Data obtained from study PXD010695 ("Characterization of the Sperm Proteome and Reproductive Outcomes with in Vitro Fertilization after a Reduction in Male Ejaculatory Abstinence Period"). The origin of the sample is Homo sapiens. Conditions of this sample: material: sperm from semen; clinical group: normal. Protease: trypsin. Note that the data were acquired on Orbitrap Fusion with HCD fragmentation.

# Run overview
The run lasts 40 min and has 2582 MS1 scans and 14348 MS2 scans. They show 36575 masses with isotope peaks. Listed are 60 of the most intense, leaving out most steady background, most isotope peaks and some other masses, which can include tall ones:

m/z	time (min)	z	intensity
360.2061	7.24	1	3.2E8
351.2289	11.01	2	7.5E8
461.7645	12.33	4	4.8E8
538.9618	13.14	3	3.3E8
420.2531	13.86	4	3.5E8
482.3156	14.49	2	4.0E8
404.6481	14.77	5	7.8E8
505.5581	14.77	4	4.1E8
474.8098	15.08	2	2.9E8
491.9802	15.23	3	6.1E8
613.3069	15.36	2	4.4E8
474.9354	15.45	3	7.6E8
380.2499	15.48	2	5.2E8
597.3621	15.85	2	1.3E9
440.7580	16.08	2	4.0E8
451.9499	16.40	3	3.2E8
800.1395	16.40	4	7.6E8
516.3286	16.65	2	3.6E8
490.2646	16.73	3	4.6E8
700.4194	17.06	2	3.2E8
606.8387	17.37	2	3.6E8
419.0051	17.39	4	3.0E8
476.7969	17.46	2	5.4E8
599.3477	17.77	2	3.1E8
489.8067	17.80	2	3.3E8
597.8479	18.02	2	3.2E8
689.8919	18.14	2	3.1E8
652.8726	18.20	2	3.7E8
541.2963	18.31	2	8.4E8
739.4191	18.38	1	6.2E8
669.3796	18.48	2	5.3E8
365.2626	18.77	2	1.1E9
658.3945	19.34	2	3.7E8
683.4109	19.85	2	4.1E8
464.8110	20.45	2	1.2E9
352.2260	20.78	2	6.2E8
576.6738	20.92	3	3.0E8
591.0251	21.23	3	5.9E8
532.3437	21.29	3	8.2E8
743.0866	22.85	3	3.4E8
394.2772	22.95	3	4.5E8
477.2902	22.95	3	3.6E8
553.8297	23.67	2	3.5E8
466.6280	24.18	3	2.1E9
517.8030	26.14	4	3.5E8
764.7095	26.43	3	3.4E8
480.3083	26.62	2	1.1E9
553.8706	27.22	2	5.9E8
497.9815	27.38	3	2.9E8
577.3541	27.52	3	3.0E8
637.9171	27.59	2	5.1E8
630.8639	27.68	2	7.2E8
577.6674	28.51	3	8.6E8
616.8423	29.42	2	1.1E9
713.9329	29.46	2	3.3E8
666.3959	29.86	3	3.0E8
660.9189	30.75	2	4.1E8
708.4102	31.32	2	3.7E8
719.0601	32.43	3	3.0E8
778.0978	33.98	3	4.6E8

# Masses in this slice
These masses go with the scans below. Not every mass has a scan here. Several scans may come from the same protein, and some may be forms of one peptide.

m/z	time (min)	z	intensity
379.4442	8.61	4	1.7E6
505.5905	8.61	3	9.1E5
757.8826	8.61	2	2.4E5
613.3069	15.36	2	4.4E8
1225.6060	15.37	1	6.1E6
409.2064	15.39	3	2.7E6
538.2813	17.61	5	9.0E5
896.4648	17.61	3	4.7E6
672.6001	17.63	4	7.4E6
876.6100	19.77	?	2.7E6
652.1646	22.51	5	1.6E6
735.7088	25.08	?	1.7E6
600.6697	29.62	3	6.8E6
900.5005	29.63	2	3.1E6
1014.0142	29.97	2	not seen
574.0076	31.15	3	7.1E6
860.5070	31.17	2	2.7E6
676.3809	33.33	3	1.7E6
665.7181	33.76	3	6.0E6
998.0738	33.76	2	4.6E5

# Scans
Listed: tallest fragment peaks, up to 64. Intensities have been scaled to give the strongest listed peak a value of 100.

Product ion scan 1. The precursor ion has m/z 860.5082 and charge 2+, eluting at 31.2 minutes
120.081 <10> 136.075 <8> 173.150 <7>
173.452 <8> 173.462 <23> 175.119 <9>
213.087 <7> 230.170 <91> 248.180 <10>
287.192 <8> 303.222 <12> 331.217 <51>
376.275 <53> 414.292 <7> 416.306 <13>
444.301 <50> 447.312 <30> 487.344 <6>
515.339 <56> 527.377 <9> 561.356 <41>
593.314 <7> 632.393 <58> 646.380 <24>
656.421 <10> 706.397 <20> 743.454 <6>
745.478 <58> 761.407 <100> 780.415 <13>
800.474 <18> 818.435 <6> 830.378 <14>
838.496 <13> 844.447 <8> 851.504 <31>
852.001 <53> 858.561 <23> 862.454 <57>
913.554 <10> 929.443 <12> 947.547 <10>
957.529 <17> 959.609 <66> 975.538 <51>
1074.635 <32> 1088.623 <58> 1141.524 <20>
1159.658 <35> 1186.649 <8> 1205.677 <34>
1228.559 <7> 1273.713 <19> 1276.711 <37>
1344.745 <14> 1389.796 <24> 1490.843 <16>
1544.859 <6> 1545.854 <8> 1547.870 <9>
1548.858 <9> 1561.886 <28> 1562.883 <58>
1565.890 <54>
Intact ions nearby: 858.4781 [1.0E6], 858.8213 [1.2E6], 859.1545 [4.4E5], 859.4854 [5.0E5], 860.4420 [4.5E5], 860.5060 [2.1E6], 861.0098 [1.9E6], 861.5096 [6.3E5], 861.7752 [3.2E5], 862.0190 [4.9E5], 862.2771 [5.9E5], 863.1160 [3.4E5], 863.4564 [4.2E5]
Matches:
  [TMT6plex]-TLAMDTILANAK[TMT6plex]	99%
Peak annotations:
376.275	y1
447.312	y2
561.356	y3
632.393	y4
745.478	y5
858.561	y6
959.609	y7
1074.635	y8
1205.677	y9
1276.711	y10
1389.796	y11
331.217	b1
444.301	b2
515.339	b3
646.380	b4
761.407	b5
862.454	b6
975.538	b7
1088.623	b8
1159.658	b9
1273.713	b10
1344.745	b11
844.447	b6-H2O
957.529	b7-H2O
303.222	a1
416.306	a2
487.344	a3
947.547	a7
851.504	prec-H2O 2+
852.001	prec-NH3 2+
230.170	whole tag

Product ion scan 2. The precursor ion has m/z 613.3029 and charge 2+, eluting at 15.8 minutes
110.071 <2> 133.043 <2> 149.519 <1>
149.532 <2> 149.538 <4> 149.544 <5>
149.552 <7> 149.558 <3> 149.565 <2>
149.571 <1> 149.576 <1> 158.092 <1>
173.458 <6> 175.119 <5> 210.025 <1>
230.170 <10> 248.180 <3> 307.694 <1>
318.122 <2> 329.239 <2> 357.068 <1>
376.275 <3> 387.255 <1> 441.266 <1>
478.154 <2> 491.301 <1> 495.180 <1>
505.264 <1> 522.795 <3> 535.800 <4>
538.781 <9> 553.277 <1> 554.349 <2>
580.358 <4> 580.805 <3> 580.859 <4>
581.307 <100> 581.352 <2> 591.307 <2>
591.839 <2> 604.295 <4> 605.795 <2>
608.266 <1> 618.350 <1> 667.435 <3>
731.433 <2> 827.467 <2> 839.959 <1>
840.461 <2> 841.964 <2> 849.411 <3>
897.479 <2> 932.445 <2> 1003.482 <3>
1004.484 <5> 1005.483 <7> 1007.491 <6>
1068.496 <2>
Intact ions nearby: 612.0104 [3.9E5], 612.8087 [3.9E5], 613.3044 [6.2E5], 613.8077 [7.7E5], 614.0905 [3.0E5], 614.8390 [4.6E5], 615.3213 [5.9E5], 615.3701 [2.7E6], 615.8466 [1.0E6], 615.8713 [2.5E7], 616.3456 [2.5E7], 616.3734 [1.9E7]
Matches:
  [TMT6plex]-M[Oxidation]QIIC[Carbamidomethyl]C[Carbamidomethyl]R	90%
Peak annotations:
175.119	y1
495.180	y3
608.266	y4
849.411	y6
505.264	b2
618.350	b3
731.433	b4
158.092	y1-NH3
318.122	y2-NH3
478.154	y3-NH3
441.266	b2-CH4SO
554.349	b3-CH4SO
667.435	b4-CH4SO
827.467	b5-CH4SO
581.307	prec-CH4SO 2+
133.043	imm C(cam)
230.170	whole tag

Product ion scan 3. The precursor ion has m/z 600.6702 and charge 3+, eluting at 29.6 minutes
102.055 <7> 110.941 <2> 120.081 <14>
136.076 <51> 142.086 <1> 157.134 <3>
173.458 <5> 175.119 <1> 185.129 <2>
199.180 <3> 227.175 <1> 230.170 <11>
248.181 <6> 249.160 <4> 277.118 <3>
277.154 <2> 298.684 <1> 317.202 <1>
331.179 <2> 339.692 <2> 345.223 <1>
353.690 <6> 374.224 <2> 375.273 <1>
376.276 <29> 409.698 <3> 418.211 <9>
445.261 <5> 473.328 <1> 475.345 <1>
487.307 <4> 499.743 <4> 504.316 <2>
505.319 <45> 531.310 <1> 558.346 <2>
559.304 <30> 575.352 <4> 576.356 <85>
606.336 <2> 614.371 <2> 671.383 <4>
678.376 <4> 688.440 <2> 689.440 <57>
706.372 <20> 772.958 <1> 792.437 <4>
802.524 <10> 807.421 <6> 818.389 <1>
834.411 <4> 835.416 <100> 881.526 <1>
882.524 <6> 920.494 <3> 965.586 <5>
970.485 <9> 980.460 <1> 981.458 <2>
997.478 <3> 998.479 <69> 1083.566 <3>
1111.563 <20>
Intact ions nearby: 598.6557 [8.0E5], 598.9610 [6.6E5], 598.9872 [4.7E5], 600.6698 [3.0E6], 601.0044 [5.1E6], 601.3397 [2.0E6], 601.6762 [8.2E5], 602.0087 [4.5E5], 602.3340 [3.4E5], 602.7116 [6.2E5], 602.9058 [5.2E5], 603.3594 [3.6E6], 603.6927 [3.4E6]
Matches:
  [TMT6plex]-SGANFEYIIAEK[TMT6plex]	99%
Peak annotations:
376.276	y1
505.319	y2
576.356	y3
689.440	y4
345.223	y4 2+
802.524	y5
965.586	y6
678.376	y9 2+
317.202	b1
374.224	b2
445.261	b3
559.304	b4
706.372	b5
835.416	b6
998.479	b7
1111.563	b8
487.307	y2-H2O
558.346	y3-H2O
818.389	b6-NH3
980.460	b7-H2O
981.458	b7-NH3
531.310	a4
807.421	a6
970.485	a7
1083.566	a8
157.134	internal IA-CO
185.129	internal IA
199.180	internal II-CO
227.175	internal II
249.160	internal YI-CO
277.118	internal FE
277.154	internal YI
102.055	imm E
120.081	imm F
136.076	imm Y
230.170	whole tag

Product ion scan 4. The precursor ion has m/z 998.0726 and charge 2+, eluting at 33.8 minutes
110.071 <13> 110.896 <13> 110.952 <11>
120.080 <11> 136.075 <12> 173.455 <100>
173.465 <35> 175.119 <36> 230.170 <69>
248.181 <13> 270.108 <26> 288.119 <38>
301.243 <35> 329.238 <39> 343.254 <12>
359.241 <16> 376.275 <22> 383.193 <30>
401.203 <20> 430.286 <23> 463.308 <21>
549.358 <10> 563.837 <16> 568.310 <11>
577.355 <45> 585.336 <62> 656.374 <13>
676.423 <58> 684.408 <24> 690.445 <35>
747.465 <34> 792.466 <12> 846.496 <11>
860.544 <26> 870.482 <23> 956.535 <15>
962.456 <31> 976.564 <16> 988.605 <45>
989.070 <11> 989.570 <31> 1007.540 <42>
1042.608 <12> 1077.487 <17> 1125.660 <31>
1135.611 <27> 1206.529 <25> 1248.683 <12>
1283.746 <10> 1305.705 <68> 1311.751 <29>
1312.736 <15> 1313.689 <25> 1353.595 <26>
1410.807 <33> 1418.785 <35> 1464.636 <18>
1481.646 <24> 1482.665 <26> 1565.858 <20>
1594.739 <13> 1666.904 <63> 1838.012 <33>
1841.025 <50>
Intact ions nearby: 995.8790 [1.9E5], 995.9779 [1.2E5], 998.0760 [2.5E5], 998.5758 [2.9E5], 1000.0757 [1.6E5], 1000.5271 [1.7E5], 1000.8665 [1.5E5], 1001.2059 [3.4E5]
Matches:
  [TMT6plex]-VTFLGLQHWVPELAR	99%
Peak annotations:
175.119	y1
359.241	y3
585.336	y5
684.408	y6
870.482	y7
1007.540	y8
1135.611	y9
568.310	y9 2+
1248.683	y10
1305.705	y11
1418.785	y12
1565.858	y13
1666.904	y14
329.238	b1
430.286	b2
577.355	b3
690.445	b4
747.465	b5
860.544	b6
988.605	b7
1125.660	b8
1311.751	b9
656.374	b9 2+
1410.807	b10
301.243	a1
549.358	a3
1283.746	a9
989.070	prec-H2O 2+
110.071	imm H
120.080	imm F
230.170	whole tag

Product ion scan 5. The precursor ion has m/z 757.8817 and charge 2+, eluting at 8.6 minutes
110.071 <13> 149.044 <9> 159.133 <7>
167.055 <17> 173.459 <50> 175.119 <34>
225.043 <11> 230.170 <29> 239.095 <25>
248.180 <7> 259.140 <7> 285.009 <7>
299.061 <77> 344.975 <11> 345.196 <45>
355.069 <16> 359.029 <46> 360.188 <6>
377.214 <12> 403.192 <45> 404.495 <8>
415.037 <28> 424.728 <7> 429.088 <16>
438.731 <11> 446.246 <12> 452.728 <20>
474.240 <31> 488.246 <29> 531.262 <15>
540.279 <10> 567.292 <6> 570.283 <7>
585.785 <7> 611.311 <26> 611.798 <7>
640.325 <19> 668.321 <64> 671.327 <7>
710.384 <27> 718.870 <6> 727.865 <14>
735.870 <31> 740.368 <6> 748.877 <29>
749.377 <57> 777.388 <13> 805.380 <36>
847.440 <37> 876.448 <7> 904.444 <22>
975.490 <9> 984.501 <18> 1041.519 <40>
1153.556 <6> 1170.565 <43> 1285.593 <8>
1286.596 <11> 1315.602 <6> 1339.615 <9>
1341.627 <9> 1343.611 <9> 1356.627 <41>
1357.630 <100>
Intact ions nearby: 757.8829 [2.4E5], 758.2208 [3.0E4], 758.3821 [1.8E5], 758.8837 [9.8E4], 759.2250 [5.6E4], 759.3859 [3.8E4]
Matches:
  [TMT6plex]-DEGHHVAYTTR	99%
Peak annotations:
175.119	y1
377.214	y3
540.279	y4
611.311	y5
710.384	y6
847.440	y7
984.501	y8
1041.519	y9
1170.565	y10
585.785	y10 2+
345.196	b1
474.240	b2
531.262	b3
668.321	b4
805.380	b5
403.192	b5 2+
904.444	b6
452.728	b6 2+
975.490	b7
488.246	b7 2+
259.140	y2-NH3
360.188	y3-NH3
446.246	a2
640.325	a4
777.388	a5
876.448	a6
748.877	prec-H2O 2+
110.071	imm H
230.170	whole tag

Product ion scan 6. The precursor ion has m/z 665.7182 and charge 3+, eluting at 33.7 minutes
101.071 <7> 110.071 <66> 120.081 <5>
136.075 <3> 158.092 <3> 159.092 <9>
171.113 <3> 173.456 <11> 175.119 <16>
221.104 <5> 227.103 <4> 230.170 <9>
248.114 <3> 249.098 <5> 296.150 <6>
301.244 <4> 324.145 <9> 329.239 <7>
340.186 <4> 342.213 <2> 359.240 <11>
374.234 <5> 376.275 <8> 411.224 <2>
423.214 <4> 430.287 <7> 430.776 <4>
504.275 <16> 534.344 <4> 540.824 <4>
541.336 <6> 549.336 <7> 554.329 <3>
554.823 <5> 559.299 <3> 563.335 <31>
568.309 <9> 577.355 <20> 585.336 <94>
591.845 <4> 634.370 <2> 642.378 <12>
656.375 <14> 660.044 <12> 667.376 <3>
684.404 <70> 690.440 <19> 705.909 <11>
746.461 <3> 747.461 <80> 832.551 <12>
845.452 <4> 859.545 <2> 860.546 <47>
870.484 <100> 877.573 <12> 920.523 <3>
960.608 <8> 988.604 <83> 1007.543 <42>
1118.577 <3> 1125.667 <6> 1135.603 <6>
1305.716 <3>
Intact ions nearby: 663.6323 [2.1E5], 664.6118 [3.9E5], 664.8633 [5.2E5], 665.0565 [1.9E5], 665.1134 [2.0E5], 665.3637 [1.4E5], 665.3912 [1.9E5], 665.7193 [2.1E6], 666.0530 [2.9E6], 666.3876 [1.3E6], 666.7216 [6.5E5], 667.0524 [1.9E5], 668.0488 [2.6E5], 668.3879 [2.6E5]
Same neutral mass as scan 4, in a different charge state and at about the same time. Shared peaks include that scan's y3, y5, y6, y7, y8, y9, y9 2+ and y11.
Matches:
  [TMT6plex]-VTFLGLQHWVPELAR	99%
Peak annotations:
175.119	y1
359.240	y3
585.336	y5
684.404	y6
870.484	y7
1007.543	y8
504.275	y8 2+
1135.603	y9
568.309	y9 2+
1305.716	y11
329.239	b1
430.287	b2
577.355	b3
690.440	b4
747.461	b5
860.546	b6
988.604	b7
1125.667	b8
563.335	b8 2+
656.375	b9 2+
705.909	b10 2+
158.092	y1-NH3
342.213	y3-NH3
667.376	y6-NH3
1118.577	y9-NH3
559.299	y9-H2O 2+
554.329	b8-H2O 2+
554.823	b8-NH3 2+
301.244	a1
832.551	a6
960.608	a7
660.044	prec-NH3 3+
171.113	internal LG
227.103	internal PE
296.150	internal HW-CO
324.145	internal HW
340.186	internal PEL
411.224	internal PELA
423.214	internal HWV
101.071	imm Q
110.071	imm H
120.081	imm F
159.092	imm W
230.170	whole tag

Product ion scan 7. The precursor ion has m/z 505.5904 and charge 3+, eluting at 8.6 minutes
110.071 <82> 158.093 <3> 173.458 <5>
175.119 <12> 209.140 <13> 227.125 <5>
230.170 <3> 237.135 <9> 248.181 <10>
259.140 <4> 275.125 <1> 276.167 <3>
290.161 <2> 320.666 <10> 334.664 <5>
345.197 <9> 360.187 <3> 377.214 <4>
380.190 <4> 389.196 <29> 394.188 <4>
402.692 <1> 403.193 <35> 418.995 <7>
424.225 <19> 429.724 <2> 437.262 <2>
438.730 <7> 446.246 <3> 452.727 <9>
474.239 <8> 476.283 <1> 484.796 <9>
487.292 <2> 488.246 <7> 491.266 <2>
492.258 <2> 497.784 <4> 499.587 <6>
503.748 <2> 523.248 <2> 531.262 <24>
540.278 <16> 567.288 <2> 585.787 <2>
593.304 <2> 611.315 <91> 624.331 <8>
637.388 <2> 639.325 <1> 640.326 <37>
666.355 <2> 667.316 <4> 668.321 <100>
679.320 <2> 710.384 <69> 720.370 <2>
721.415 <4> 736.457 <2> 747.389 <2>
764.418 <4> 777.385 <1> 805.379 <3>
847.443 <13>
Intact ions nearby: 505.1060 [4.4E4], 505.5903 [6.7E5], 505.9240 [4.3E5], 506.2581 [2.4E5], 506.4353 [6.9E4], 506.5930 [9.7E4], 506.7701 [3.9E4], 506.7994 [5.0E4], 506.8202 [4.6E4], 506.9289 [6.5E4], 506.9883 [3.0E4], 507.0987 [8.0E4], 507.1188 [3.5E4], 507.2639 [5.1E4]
The same neutral mass as scan 5, in a different charge state and at about the same time. Recurring here: that scan's b7 2+, y1, y3, y4, y5, y6, y7 and y10 2+.
Matches:
  [TMT6plex]-DEGHHVAYTTR	99%
Peak annotations:
175.119	y1
276.167	y2
377.214	y3
540.278	y4
611.315	y5
710.384	y6
847.443	y7
424.225	y7 2+
585.787	y10 2+
345.197	b1
474.239	b2
531.262	b3
668.321	b4
334.664	b4 2+
805.379	b5
403.193	b5 2+
452.727	b6 2+
488.246	b7 2+
158.093	y1-NH3
259.140	y2-NH3
360.187	y3-NH3
523.248	y4-NH3
593.304	y5-H2O
394.188	b5-H2O 2+
446.246	a2
640.326	a4
777.385	a5
499.587	prec-H2O 3+
209.140	internal HV-CO
237.135	internal HV
275.125	internal HH
110.071	imm H
230.170	whole tag

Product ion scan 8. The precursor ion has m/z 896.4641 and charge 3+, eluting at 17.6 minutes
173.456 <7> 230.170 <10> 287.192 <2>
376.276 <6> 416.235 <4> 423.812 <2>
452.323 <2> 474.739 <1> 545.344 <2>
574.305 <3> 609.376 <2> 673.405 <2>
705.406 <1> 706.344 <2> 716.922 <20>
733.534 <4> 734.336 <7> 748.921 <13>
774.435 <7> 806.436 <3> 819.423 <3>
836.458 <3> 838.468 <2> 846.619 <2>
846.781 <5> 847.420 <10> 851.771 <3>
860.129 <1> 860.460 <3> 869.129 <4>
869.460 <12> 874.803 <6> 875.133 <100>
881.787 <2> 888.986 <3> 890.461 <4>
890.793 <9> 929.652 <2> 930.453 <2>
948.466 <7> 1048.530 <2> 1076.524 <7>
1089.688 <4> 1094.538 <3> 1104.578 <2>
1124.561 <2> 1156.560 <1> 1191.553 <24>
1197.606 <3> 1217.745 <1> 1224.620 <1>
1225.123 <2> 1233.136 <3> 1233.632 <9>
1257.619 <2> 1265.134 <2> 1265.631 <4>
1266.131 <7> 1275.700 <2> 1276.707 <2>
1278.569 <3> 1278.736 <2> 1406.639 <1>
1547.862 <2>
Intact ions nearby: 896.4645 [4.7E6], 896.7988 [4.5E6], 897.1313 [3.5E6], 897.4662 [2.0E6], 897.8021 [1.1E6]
Matches:
  [TMT6plex]-GEGTC[Carbamidomethyl]ITQN[Deamidated]SQQC[Carbamidomethyl]M[Oxidation]LK[TMT6plex]K[TMT6plex]	99%
Peak annotations:
376.276	y1
733.534	y2
846.619	y3
423.812	y3 2+
705.406	y7 2+
748.921	y8 2+
806.436	y9 2+
287.192	b1
416.235	b2
574.305	b4
734.336	b5
847.420	b6
948.466	b7
1076.524	b8
1191.553	b9
1406.639	b11
1156.560	b16 2+
929.652	y4-CH4SO
1089.688	y5-CH4SO
1217.745	y6-CH4SO
673.405	y7-CH4SO 2+
716.922	y8-CH4SO 2+
1547.862	y9-CH4SO
774.435	y9-CH4SO 2+
930.453	b7-H2O
706.344	a5
819.423	a6
1048.530	a8
875.133	prec-CH4SO 3+
890.461	prec-H2O 3+
890.793	prec-NH3 3+
230.170	whole tag

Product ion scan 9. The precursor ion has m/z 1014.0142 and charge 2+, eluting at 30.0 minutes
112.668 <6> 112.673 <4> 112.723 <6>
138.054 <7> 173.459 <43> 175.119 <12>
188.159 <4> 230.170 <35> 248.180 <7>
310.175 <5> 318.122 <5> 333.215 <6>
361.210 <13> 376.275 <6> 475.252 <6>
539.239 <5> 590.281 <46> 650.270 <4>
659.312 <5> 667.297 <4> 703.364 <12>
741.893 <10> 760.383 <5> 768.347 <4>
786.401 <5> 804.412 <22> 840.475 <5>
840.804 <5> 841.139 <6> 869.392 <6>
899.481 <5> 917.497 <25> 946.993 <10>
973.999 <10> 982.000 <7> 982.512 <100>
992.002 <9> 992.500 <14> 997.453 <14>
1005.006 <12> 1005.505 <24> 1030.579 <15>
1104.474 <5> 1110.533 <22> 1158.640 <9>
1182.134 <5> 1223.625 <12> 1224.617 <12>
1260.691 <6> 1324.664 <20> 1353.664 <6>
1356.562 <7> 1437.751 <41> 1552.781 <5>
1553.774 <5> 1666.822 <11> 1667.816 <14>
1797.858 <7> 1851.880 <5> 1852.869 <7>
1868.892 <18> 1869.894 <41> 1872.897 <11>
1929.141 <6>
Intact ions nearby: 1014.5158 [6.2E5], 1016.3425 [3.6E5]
Matches:
  [TMT6plex]-MNDLTIIQTTQGFC[Carbamidomethyl]R	99%
Peak annotations:
175.119	y1
539.239	y4
667.297	y5
768.347	y6
869.392	y7
997.453	y8
1110.533	y9
1223.625	y10
1324.664	y11
1437.751	y12
1552.781	y13
1666.822	y14
361.210	b1
475.252	b2
590.281	b3
703.364	b4
804.412	b5
917.497	b6
1030.579	b7
1158.640	b8
318.122	y2-NH3
650.270	y5-NH3
786.401	b5-H2O
899.481	b6-H2O
333.215	a1
1005.006	prec-H2O 2+
1005.505	prec-NH3 2+
230.170	whole tag
1553.774	y13 iso1
1667.816	y14 iso1

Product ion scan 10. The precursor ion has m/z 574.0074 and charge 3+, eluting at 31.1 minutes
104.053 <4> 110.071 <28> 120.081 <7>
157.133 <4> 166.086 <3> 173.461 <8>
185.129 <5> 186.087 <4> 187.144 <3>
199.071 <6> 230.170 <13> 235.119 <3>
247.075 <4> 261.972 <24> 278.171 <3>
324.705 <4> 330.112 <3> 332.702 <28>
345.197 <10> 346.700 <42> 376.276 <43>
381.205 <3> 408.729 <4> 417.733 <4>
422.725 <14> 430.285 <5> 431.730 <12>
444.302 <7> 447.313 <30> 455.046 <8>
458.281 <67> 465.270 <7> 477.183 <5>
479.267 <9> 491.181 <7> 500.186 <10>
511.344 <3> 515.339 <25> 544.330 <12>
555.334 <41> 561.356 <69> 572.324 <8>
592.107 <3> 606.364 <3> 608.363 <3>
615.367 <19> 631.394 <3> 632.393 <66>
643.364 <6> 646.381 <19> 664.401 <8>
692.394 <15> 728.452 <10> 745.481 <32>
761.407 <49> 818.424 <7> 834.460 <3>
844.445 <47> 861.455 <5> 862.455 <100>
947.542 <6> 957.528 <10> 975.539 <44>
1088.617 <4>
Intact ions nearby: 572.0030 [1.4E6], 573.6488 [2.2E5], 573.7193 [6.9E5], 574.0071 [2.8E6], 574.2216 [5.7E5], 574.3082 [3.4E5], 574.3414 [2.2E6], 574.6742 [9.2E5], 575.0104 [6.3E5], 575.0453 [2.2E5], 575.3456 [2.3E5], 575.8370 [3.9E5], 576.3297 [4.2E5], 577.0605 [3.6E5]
The same neutral mass as scan 1, in a different charge state and at about the same time. The peaks in common include scan 1's b6, b7, b8, y1, y2, y3, y4 and y5.
Matches:
  [TMT6plex]-TLAMDTILANAK[TMT6plex]	99%
Peak annotations:
376.276	y1
447.313	y2
561.356	y3
632.393	y4
745.481	y5
444.302	b2
515.339	b3
646.381	b4
761.407	b5
862.455	b6
975.539	b7
1088.617	b8
430.285	y2-NH3
544.330	y3-NH3
615.367	y4-NH3
728.452	y5-NH3
844.445	b6-H2O
957.528	b7-H2O
834.460	a6
947.542	a7
157.133	internal LA-CO
185.129	internal LA
186.087	internal AN
247.075	internal MD
104.053	imm M
230.170	whole tag

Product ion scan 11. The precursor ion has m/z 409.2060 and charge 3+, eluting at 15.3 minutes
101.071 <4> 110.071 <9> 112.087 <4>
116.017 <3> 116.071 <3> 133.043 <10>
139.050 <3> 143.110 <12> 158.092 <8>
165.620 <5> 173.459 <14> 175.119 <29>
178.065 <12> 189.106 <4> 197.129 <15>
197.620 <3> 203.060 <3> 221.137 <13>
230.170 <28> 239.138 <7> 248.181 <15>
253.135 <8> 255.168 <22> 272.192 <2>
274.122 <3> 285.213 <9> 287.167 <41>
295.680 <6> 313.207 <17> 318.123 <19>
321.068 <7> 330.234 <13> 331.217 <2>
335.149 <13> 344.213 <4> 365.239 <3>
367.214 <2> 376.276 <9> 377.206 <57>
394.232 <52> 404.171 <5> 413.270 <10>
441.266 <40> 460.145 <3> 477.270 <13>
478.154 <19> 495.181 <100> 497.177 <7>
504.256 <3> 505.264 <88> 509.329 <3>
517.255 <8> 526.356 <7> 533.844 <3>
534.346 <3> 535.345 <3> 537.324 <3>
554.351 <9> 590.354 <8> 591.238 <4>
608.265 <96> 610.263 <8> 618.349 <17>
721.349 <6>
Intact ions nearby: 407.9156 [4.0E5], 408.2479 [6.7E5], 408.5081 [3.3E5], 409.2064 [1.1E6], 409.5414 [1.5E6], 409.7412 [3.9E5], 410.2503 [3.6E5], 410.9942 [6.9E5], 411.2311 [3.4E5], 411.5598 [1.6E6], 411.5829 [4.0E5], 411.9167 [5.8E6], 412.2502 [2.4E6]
The same neutral mass as scan 2, at another charge and at about the same time. The peaks in common include scan 2's b2, b3, y1, y3 and y4.
Matches:
  [TMT6plex]-M[Oxidation]QIIC[Carbamidomethyl]C[Carbamidomethyl]R	99%
Peak annotations:
175.119	y1
335.149	y2
495.181	y3
608.265	y4
721.349	y5
377.206	b1
505.264	b2
618.349	b3
158.092	y1-NH3
318.123	y2-NH3
478.154	y3-NH3
591.238	y4-NH3
441.266	b2-CH4SO
554.351	b3-CH4SO
477.270	a2
590.354	a3
274.122	internal IC[Carbamidomethyl]
321.068	internal C[Carbamidomethyl]C[Carbamidomethyl]
101.071	imm Q
112.087	imm R-NH3
133.043	imm C(cam)
230.170	whole tag

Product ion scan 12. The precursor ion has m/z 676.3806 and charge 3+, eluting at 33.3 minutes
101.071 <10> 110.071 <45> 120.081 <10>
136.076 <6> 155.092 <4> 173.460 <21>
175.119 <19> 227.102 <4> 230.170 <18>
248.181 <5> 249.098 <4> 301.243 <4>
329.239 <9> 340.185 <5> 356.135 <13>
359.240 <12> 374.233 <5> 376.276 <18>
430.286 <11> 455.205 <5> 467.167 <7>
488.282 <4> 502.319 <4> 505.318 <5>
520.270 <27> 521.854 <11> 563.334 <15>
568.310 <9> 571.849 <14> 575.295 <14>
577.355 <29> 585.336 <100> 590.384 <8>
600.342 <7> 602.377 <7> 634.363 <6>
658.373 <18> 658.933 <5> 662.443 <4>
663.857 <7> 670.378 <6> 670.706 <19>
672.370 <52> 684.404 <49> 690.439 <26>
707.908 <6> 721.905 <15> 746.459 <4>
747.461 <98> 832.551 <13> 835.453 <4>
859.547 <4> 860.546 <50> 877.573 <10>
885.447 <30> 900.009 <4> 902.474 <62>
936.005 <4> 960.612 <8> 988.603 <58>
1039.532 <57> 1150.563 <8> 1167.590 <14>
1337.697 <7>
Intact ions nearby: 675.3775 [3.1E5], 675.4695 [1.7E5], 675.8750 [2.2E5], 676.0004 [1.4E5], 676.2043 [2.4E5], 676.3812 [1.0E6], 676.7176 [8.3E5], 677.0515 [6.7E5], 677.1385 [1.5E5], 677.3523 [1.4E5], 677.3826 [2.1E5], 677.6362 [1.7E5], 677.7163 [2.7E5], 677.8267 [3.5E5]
Relative to scan 6, the neutral mass is about 31.99 Da heavier. Recurring here: that scan's b5, b6, b7, b8 2+, y1, y3, y5 and y6. Shifted by that mass, divided by the ion's charge: scan 6's b9 2+ to 672.370, b10 2+ to 721.905, y7 to 902.474, y8 to 1039.532, y8 2+ to 520.270.
Matches:
  [TMT6plex]-VTFLGLQHW[Dioxidation]VPELAR	90%
Peak annotations:
175.119	y1
359.240	y3
488.282	y4
585.336	y5
684.404	y6
902.474	y7
1039.532	y8
520.270	y8 2+
1167.590	y9
1337.697	y11
329.239	b1
430.286	b2
577.355	b3
690.439	b4
747.461	b5
860.546	b6
988.603	b7
563.334	b8 2+
672.370	b9 2+
721.905	b10 2+
568.310	y5-NH3
885.447	y7-NH3
1150.563	y9-NH3
575.295	y9-H2O 2+
663.857	b9-NH3 2+
301.243	a1
662.443	a4
832.551	a6
960.612	a7
670.378	prec-H2O 3+
670.706	prec-NH3 3+
227.102	internal PE
340.185	internal PEL
356.135	internal HW[Dioxidation]
455.205	internal HW[Dioxidation]V
101.071	imm Q
110.071	imm H
120.081	imm F
230.170	whole tag

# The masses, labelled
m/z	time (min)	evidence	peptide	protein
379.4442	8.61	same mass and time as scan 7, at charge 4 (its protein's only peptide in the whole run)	[TMT6plex]-DEGHHVAYTTR	MUC2 (rests on one peptide)
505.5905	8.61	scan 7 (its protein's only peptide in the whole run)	[TMT6plex]-DEGHHVAYTTR	MUC2 (rests on one peptide)
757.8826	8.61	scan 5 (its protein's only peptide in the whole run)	[TMT6plex]-DEGHHVAYTTR	MUC2 (rests on one peptide)
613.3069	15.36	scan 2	[TMT6plex]-M[Oxidation]QIIC[Carbamidomethyl]C[Carbamidomethyl]R	ACRV1
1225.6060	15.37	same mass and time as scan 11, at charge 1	[TMT6plex]-M[Oxidation]QIIC[Carbamidomethyl]C[Carbamidomethyl]R	ACRV1
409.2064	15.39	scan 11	[TMT6plex]-M[Oxidation]QIIC[Carbamidomethyl]C[Carbamidomethyl]R	ACRV1
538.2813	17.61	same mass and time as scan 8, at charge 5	[TMT6plex]-GEGTC[Carbamidomethyl]ITQN[Deamidated]SQQC[Carbamidomethyl]M[Oxidation]LK[TMT6plex]K[TMT6plex]	ACRV1
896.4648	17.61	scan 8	[TMT6plex]-GEGTC[Carbamidomethyl]ITQN[Deamidated]SQQC[Carbamidomethyl]M[Oxidation]LK[TMT6plex]K[TMT6plex]	ACRV1
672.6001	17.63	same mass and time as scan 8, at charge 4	[TMT6plex]-GEGTC[Carbamidomethyl]ITQN[Deamidated]SQQC[Carbamidomethyl]M[Oxidation]LK[TMT6plex]K[TMT6plex]	ACRV1
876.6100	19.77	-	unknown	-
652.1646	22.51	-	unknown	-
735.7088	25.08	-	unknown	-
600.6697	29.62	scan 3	[TMT6plex]-SGANFEYIIAEK[TMT6plex]	ECHS1
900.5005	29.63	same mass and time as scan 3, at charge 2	[TMT6plex]-SGANFEYIIAEK[TMT6plex]	ECHS1
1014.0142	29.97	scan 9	[TMT6plex]-MNDLTIIQTTQGFC[Carbamidomethyl]R	PGM2
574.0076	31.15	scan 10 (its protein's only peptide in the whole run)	[TMT6plex]-TLAMDTILANAK[TMT6plex]	GNPDA2 (rests on one peptide)
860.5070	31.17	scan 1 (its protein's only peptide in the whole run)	[TMT6plex]-TLAMDTILANAK[TMT6plex]	GNPDA2 (rests on one peptide)
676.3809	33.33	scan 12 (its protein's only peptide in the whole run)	[TMT6plex]-VTFLGLQHW[Dioxidation]VPELAR	MFGE8 (rests on one peptide)
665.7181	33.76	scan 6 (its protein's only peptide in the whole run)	[TMT6plex]-VTFLGLQHWVPELAR	MFGE8 (rests on one peptide)
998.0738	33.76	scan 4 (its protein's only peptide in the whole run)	[TMT6plex]-VTFLGLQHWVPELAR	MFGE8 (rests on one peptide)

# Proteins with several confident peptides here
- Scans 2, 8 and 11: 2 peptides of Acrosomal protein SP-10 (ACRV1, P26436). These scans cover residues 205-221 and 251-257 of its 265 residues.